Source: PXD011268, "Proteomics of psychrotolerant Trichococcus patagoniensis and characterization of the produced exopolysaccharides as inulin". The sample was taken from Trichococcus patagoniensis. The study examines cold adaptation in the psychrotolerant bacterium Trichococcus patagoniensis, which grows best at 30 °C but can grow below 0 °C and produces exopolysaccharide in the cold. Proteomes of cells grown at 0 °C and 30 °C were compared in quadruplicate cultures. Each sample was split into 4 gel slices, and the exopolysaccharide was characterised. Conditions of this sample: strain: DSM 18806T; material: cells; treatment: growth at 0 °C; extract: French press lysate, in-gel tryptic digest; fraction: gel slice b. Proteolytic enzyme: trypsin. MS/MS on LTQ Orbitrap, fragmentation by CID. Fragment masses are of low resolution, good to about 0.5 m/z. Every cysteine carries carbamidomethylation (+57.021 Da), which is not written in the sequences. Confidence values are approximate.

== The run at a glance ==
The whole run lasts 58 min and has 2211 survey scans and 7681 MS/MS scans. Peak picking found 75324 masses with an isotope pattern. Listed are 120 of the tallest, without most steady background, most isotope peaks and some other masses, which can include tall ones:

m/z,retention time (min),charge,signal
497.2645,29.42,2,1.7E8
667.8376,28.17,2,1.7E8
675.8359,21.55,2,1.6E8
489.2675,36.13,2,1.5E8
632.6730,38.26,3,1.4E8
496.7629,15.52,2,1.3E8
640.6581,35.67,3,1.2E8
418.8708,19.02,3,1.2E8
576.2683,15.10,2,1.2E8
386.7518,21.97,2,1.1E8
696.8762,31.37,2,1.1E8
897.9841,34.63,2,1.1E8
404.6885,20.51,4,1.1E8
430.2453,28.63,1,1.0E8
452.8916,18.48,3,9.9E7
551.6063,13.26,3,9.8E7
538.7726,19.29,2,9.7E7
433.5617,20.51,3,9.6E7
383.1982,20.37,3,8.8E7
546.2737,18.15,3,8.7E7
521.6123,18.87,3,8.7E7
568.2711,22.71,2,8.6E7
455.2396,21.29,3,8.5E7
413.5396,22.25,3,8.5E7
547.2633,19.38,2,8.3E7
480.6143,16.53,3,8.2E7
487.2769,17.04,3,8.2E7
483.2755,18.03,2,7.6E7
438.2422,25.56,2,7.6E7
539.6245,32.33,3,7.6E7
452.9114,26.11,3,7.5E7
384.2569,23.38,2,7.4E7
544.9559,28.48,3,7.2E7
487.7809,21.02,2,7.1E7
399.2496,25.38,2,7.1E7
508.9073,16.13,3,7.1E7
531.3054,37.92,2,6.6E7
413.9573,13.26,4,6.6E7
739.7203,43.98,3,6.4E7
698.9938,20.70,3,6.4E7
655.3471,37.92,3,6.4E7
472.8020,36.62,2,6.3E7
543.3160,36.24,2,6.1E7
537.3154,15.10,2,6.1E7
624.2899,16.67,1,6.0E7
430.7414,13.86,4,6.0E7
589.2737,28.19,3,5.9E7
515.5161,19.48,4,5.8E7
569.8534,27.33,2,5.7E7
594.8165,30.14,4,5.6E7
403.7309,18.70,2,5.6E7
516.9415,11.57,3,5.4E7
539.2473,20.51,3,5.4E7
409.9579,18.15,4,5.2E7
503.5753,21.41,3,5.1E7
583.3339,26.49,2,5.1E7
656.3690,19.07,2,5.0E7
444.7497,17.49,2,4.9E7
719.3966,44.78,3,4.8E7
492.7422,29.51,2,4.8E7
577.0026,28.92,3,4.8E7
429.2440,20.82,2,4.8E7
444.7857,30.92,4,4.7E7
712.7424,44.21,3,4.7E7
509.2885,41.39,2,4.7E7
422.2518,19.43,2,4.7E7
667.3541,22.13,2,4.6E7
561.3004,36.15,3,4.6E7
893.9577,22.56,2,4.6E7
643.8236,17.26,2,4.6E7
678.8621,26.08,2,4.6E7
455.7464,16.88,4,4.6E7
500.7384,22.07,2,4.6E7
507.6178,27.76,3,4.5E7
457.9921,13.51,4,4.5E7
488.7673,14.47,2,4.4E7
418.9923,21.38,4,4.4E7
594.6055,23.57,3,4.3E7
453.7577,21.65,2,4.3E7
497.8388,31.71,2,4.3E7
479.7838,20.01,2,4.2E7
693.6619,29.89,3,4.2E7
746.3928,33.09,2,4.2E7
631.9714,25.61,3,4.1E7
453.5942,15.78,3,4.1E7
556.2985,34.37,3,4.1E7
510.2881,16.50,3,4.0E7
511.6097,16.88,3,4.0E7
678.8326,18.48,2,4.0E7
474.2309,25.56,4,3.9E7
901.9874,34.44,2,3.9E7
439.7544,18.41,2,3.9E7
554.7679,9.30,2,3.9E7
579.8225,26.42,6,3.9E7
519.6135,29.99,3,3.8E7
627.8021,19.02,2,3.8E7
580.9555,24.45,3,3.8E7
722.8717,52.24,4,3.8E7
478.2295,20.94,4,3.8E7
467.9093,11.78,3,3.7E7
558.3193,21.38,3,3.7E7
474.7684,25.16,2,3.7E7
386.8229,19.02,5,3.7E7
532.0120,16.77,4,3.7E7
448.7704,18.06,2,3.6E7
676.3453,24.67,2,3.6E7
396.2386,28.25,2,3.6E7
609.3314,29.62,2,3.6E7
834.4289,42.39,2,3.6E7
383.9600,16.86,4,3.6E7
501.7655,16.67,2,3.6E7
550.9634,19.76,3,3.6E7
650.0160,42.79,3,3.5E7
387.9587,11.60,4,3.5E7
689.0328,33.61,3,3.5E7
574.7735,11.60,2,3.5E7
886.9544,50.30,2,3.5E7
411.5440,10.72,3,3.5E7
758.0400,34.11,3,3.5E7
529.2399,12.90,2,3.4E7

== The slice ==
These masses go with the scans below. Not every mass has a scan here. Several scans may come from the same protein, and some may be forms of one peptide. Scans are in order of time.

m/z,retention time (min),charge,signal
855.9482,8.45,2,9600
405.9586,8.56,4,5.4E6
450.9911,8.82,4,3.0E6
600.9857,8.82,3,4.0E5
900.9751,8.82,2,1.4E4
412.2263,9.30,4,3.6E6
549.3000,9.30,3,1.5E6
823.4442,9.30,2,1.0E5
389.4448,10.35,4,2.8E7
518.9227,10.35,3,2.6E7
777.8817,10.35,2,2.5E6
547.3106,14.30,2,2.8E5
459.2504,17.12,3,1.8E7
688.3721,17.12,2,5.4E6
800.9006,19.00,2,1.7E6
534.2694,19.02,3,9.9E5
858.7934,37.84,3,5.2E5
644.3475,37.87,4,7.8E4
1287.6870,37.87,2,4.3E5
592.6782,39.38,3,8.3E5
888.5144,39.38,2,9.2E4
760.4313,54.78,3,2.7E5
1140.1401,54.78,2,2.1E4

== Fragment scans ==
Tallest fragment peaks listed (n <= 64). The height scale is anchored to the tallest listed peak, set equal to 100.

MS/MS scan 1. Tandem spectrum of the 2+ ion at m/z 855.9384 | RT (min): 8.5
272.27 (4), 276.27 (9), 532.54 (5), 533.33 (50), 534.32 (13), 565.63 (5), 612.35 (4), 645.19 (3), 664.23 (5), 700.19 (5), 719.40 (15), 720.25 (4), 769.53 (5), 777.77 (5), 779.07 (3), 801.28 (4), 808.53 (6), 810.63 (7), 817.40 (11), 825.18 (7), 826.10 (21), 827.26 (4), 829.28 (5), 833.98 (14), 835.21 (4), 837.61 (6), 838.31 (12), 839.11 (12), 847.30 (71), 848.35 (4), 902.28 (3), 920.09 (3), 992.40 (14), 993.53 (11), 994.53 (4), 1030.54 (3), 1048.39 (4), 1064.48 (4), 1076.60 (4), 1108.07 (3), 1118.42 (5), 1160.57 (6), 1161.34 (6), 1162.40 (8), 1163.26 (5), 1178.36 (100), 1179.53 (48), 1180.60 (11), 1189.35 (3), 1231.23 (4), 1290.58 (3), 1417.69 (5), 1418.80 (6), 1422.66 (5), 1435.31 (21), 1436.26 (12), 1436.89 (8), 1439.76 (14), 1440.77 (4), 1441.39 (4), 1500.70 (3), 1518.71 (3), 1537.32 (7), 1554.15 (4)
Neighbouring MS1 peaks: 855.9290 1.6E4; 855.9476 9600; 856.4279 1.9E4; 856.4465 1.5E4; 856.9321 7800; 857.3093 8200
Fragment matches:
mz,ion
276.27,y2 +TR
533.33,y4 +KE
719.40,y6 +AD
1118.42,y10
1439.76,y13 +AHI
272.27,b2 +RD
664.23,b6
992.40,b9 +QAE
1178.36,b11 +AD
1030.54,y9-NH3
1422.66,y13-NH3
1160.57,b11-H2O
1417.69,b13-H2O
1418.80,b13-NH3
1518.71,b14-H2O
847.30,precursor-H2O++
534.32,y4 isotope
720.25,y6 isotope
993.53,b9 isotope
1179.53,b11 isotope
1440.77,y13 isotope
ID: RDAHIAQAEADKETR (99%)
Source protein: Flotillin (C8U37_10422, A0A2T5INH4)

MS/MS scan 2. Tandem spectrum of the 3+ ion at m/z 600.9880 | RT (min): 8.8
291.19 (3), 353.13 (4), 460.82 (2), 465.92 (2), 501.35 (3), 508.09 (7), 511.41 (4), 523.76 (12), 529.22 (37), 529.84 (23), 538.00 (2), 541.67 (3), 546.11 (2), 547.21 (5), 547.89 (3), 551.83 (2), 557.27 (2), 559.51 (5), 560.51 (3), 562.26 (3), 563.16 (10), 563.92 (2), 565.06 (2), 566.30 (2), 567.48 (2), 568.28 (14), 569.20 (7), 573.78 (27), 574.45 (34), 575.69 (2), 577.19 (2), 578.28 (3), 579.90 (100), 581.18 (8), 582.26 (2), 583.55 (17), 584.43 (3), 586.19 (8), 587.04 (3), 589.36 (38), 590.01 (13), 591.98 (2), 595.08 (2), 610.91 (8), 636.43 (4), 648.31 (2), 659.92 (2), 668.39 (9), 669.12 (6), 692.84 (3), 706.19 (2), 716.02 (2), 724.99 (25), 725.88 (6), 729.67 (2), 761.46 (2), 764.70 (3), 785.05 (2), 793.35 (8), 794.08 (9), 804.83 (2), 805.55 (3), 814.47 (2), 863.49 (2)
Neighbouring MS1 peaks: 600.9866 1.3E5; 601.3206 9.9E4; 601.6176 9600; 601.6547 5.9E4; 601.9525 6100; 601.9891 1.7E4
Fragment matches:
mz,ion
501.35,y4
511.41,y9++
610.91,y11++ +KA
668.39,y12++ +D
724.99,y13++ +I
529.22,y14+++ +H
353.13,b3 +NTH
581.18,b5 +ID
568.28,b11-H2O++
563.16,b5-H2O or y15+++
582.26,b5 isotope
ID: NTHIDKATGNTM[Oxidation]KVVR (99%)
Source protein: Flotillin (C8U37_10422, A0A2T5INH4)

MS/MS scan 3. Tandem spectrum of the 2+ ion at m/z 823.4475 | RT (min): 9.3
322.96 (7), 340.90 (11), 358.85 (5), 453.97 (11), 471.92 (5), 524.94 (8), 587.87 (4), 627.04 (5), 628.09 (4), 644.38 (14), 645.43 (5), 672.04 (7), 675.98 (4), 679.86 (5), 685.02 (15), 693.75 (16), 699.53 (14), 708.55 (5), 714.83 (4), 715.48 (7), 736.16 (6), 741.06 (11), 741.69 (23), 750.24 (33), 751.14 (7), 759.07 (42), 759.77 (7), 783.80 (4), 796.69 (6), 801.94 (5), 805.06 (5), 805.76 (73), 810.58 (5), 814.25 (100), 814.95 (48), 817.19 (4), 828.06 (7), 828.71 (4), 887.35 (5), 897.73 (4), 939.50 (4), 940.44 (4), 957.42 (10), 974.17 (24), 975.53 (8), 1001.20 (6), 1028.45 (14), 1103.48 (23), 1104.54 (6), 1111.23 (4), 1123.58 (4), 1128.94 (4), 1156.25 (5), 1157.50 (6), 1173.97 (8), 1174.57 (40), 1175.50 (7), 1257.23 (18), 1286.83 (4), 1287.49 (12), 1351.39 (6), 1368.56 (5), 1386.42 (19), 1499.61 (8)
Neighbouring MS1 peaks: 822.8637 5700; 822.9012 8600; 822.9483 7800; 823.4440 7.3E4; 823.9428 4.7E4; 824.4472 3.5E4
Fragment matches:
mz,ion
887.35,y7
974.17,y8 +S
1103.48,y9 +E
1174.57,y10 +A
1287.49,y11 +I
644.38,y11++
358.85,b3 +ETQ
471.92,b4 +I
672.04,b6 +AE
759.07,b7 +S
1001.20,b9 +NK
1257.23,b11 +QK
1386.42,b12 +E
693.75,b12++
750.24,b13++ +L
957.42,y8-NH3
1157.50,y10-NH3
340.90,b3-H2O
453.97,b4-H2O
524.94,b5-H2O
741.06,b7-H2O
1111.23,b10-H2O
1368.56,b12-H2O
814.25,precursor-H2O++
1104.54,y9 isotope
1175.50,y10 isotope
ID: ETQIAESNKQKELK (99%)
Source protein: Flotillin (C8U37_10422, A0A2T5INH4)

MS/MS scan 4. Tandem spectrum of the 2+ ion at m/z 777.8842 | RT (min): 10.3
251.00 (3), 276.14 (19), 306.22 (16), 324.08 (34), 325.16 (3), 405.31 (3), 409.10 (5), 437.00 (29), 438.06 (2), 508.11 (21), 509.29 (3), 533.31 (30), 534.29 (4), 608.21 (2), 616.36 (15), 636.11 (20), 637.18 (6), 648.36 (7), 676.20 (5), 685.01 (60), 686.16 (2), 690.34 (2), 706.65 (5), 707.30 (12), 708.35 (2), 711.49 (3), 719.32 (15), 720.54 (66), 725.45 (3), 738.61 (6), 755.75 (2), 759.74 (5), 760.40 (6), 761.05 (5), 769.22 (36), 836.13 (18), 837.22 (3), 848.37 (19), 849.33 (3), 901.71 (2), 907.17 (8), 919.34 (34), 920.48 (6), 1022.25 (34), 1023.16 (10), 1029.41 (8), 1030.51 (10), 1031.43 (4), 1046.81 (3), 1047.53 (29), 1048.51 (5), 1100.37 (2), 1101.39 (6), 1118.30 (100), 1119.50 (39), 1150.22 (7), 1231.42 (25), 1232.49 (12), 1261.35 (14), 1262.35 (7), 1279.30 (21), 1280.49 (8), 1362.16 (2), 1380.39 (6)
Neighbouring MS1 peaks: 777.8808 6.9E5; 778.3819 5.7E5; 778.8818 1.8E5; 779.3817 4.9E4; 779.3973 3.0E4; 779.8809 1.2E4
Compared with scan 1, the neutral mass is about 156.11 Da lighter. Recurring here: scan 1's y2, y4, y6 and y10. Shifted by that mass: that scan's b6 to 508.11 (b5 here), b9 to 836.13 (b8 here), b11 to 1022.25 (b10 here).
Fragment matches:
mz,ion
276.14,y2 +TR
405.31,y3 +E
533.31,y4 +K
648.36,y5 +D
719.32,y6 +A
848.37,y7 +E
919.34,y8 +A
1047.53,y9 +Q
1118.30,y10 +A
1231.42,y11 +I
616.36,y11++
685.01,y12++ +H
720.54,y13++ +A
324.08,b3 +DAH
437.00,b4 +I
508.11,b5 +A
636.11,b6 +Q
707.30,b7 +A
836.13,b8 +E
907.17,b9 +A
1022.25,b10 +D
1279.30,b12 +KE
1380.39,b13 +T
1029.41,y9-H2O
1030.51,y9-NH3
1100.37,y10-H2O
1101.39,y10-NH3
306.22,b3-H2O
690.34,b7-NH3
1261.35,b12-H2O
409.10,a4
608.21,a6
769.22,precursor-H2O++
438.06,b4 isotope
509.29,b5 isotope
534.29,y4 isotope
637.18,b6 isotope
708.35,b7 isotope
837.22,b8 isotope
849.33,y7 isotope
920.48,y8 isotope
1023.16,b10 isotope
1031.43,y9-NH3 isotope
1048.51,y9 isotope
1232.49,y11 isotope
1280.49,b12 isotope
ID: DAHIAQAEADKETR (99%)
Source protein: Flotillin (C8U37_10422, A0A2T5INH4)

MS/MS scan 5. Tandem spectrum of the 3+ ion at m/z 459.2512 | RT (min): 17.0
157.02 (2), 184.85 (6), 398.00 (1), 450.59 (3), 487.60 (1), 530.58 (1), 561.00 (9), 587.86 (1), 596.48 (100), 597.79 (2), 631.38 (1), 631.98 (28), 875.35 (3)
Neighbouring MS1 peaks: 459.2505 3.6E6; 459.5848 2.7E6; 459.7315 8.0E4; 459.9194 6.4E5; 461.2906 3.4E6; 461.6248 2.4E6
Fragment matches:
mz,ion
561.00,y9++
596.48,y10++ +A
631.98,y11++ +A
184.85,b2 +LA
ID: LAAFRQEQDVAK (90%)
Source protein: Flotillin (C8U37_10422, A0A2T5INH4)

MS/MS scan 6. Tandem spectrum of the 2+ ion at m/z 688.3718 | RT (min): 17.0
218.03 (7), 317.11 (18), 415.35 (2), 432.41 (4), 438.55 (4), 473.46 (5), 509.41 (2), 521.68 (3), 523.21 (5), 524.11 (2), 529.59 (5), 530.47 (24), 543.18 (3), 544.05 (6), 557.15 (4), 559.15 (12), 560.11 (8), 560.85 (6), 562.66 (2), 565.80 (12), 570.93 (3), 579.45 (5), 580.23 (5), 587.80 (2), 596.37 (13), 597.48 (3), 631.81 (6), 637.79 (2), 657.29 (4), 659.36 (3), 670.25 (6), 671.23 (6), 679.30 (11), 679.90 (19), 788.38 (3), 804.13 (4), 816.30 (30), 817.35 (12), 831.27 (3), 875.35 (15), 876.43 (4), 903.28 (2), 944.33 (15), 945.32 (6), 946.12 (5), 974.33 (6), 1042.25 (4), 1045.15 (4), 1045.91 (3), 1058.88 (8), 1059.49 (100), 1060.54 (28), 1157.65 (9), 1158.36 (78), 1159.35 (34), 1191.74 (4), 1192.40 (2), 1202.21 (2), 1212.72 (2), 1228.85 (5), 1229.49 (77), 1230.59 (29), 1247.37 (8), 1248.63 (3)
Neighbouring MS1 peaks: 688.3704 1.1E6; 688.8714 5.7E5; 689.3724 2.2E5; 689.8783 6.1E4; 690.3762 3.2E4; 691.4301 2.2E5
Same neutral mass as scan 5, at another charge and at about the same time. Shared peaks include scan 5's y9++, y10++ and y11++.
Fragment matches:
mz,ion
218.03,y2 +AK
317.11,y3 +V
560.85,y9++
596.37,y10++ +A
631.81,y11++ +A
559.15,b5
816.30,b7 +QE
944.33,b8 +Q
1059.49,b9 +D
530.47,b9++
1158.36,b10 +V
1229.49,b11 +A
543.18,y5-NH3
671.23,y6-H2O
670.25,b6-NH3
1042.25,b9-NH3
679.30,precursor-H2O++
945.32,b8 isotope
1060.54,b9 isotope
1159.35,b10 isotope
1230.59,b11 isotope
ID: LAAFRQEQDVAK (99%)
Source protein: Flotillin (C8U37_10422, A0A2T5INH4)

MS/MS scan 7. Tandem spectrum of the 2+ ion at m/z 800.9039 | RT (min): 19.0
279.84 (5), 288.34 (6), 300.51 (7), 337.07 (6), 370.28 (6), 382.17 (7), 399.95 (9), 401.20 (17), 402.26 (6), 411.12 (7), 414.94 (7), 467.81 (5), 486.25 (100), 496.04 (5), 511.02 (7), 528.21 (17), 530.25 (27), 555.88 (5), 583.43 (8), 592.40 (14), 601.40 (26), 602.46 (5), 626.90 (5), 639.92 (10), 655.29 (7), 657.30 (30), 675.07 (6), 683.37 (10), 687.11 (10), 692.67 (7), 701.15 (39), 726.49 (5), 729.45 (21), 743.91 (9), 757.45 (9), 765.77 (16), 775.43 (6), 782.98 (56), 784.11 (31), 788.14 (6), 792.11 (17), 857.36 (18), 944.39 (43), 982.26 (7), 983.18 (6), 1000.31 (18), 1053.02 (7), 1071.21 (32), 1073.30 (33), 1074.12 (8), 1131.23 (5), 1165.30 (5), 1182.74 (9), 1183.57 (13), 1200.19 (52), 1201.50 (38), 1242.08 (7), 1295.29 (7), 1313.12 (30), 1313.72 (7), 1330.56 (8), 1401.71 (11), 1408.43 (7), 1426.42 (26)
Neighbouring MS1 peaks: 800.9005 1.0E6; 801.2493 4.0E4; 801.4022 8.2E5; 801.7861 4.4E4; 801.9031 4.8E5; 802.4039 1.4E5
Fragment matches:
mz,ion
288.34,y2 +LR
401.20,y3 +I
530.25,y4 +E
729.45,y6 +QA
857.36,y7 +Q
944.39,y8 +S
1073.30,y9 +E
1201.50,y10 +Q
1330.56,y11 +E
1401.71,y12 +A
701.15,y12++
765.77,y13++ +Q
399.95,b4
528.21,b5 +Q
657.30,b6 +E
1000.31,b9 +SQQ
1071.21,b10 +A
1200.19,b11 +E
1426.42,b13 +IL
592.40,y10-H2O++
382.17,b4-H2O
511.02,b5-NH3
982.26,b9-H2O
1408.43,b13-H2O
601.40,y5 or y10++
1183.57,y10-H2O or b11-NH3
792.11,precursor-H2O++
402.26,y3 isotope
1074.12,y9 isotope
ID: AQAEQESQQAEILR (99%)
Source protein: Flotillin (C8U37_10422, A0A2T5INH4)

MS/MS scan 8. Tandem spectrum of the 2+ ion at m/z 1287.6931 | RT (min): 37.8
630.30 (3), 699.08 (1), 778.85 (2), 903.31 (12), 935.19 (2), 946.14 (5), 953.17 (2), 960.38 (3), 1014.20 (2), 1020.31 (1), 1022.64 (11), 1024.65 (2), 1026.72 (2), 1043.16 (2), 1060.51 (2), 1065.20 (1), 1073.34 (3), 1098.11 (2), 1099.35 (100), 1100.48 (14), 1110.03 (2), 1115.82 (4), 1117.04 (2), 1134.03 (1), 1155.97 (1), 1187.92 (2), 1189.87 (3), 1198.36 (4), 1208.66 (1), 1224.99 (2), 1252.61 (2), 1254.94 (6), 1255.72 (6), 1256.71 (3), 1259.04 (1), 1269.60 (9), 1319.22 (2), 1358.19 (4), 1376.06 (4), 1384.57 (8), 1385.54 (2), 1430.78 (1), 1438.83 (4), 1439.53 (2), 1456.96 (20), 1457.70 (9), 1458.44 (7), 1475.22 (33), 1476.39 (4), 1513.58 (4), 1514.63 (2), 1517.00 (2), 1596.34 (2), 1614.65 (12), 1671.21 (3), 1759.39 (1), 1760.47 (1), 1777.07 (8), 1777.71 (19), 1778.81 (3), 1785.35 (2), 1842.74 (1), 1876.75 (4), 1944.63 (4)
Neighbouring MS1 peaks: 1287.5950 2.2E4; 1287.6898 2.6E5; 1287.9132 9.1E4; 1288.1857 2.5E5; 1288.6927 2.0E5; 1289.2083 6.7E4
Fragment matches:
mz,ion
630.30,y6
903.31,y9 +SAD
1099.35,y11 +PV
1198.36,y12 +V
1384.57,y14 +EG
1513.58,y15 +E
1614.65,y16 +T
1777.71,y17 +Y
1876.75,y18 +V
1022.64,y20++ +PA
1073.34,y21++ +T
960.38,b9
1944.63,b19
1100.48,y11 isotope
1385.54,y14 isotope
1514.63,y15 isotope
1778.81,y17 isotope
ID: LEVSTPAVYTEEGVPVSADGTVIIK (99%)
Source protein: Flotillin (C8U37_10422, A0A2T5INH4)

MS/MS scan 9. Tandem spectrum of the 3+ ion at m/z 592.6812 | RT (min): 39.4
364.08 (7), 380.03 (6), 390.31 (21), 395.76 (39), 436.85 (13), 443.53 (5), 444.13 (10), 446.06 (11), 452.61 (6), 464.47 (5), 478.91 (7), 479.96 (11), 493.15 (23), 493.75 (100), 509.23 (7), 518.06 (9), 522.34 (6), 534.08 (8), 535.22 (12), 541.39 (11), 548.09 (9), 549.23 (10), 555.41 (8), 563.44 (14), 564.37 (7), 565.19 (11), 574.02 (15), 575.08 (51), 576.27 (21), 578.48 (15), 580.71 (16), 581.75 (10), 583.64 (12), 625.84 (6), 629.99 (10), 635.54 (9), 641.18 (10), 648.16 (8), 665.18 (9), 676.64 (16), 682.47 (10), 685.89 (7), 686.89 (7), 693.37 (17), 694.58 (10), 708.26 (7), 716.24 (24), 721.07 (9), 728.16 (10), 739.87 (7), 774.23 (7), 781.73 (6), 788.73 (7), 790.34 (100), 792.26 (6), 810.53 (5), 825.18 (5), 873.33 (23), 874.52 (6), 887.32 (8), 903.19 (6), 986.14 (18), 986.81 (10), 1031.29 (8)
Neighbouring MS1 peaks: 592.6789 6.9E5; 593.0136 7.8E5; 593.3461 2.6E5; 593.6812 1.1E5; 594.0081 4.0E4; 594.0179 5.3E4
Fragment matches:
mz,ion
693.37,y6
790.34,y7 +P
395.76,y7++
575.08,y10++ +FVI
625.84,y11++ +T
774.23,b8
873.33,b9 +V
493.75,b10++ +I
665.18,b13++ +PVF
509.23,b6-NH3
874.52,b9 isotope
ID: VVRGGGTFVIPVFQTAK (99%)
Source protein: Flotillin (C8U37_10422, A0A2T5INH4)

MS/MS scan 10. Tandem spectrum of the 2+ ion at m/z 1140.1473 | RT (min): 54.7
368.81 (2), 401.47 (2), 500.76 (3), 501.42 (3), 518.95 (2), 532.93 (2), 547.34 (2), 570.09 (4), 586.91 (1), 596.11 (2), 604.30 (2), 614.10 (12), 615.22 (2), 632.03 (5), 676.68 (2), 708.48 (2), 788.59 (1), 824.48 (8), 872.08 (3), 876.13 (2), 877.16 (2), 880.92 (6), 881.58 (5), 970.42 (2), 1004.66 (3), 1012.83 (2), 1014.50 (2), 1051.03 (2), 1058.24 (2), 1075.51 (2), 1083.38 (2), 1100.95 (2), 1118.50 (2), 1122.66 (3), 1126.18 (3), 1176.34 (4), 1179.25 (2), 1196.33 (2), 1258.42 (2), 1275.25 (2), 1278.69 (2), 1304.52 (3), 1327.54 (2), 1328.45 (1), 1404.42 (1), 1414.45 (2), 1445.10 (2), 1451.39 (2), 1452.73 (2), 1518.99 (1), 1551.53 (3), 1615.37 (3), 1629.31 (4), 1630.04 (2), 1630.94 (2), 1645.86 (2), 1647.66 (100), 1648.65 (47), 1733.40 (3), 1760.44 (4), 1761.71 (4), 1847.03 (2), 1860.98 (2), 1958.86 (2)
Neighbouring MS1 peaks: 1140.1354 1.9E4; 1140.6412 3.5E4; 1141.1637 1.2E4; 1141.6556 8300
Fragment matches:
mz,ion
1304.52,y12
1451.39,y13 +F
1647.66,y15 +PV
824.48,y15++
880.92,y16++ +I
518.95,b6
632.03,b7 +I
1275.25,b13
1645.86,b16 +KEL
1958.86,b19 +SLL
614.10,b7-H2O
615.22,b7-H2O isotope
1648.65,y15 isotope
ID: GGGTFVIPVFQTAKELSLLSSK (99%)
Source protein: Flotillin (C8U37_10422, A0A2T5INH4)

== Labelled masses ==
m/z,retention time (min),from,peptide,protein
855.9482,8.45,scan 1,RDAHIAQAEADKETR,Flotillin (A0A2T5INH4)
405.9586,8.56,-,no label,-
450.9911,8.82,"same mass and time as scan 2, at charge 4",NTHIDKATGNTM[Oxidation]KVVR,Flotillin (A0A2T5INH4)
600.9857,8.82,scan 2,NTHIDKATGNTM[Oxidation]KVVR,Flotillin (A0A2T5INH4)
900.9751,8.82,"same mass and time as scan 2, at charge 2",NTHIDKATGNTM[Oxidation]KVVR,Flotillin (A0A2T5INH4)
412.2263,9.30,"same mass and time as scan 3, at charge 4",ETQIAESNKQKELK,Flotillin (A0A2T5INH4)
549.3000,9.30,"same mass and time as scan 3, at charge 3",ETQIAESNKQKELK,Flotillin (A0A2T5INH4)
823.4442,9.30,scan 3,ETQIAESNKQKELK,Flotillin (A0A2T5INH4)
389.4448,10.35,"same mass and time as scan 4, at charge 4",DAHIAQAEADKETR,Flotillin (A0A2T5INH4)
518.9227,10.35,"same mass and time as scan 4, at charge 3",DAHIAQAEADKETR,Flotillin (A0A2T5INH4)
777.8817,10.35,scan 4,DAHIAQAEADKETR,Flotillin (A0A2T5INH4)
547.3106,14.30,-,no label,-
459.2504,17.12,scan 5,LAAFRQEQDVAK,Flotillin (A0A2T5INH4)
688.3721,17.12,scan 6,LAAFRQEQDVAK,Flotillin (A0A2T5INH4)
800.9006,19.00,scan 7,AQAEQESQQAEILR,Flotillin (A0A2T5INH4)
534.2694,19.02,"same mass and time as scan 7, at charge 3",AQAEQESQQAEILR,Flotillin (A0A2T5INH4)
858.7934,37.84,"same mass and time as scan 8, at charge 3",LEVSTPAVYTEEGVPVSADGTVIIK,Flotillin (A0A2T5INH4)
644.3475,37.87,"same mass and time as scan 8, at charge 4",LEVSTPAVYTEEGVPVSADGTVIIK,Flotillin (A0A2T5INH4)
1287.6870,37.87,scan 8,LEVSTPAVYTEEGVPVSADGTVIIK,Flotillin (A0A2T5INH4)
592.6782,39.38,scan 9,VVRGGGTFVIPVFQTAK,Flotillin (A0A2T5INH4)
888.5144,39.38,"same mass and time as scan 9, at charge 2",VVRGGGTFVIPVFQTAK,Flotillin (A0A2T5INH4)
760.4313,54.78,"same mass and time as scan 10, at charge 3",GGGTFVIPVFQTAKELSLLSSK,Flotillin (A0A2T5INH4)
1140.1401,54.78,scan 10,GGGTFVIPVFQTAKELSLLSSK,Flotillin (A0A2T5INH4)

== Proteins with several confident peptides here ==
- Scans 1, 2, 3, 4, 5, 6, 7, 8, 9 and 10: 9 peptides of Flotillin (C8U37_10422, A0A2T5INH4). These scans cover residues 49-111, 212-226 and 230-269 of its 503 residues.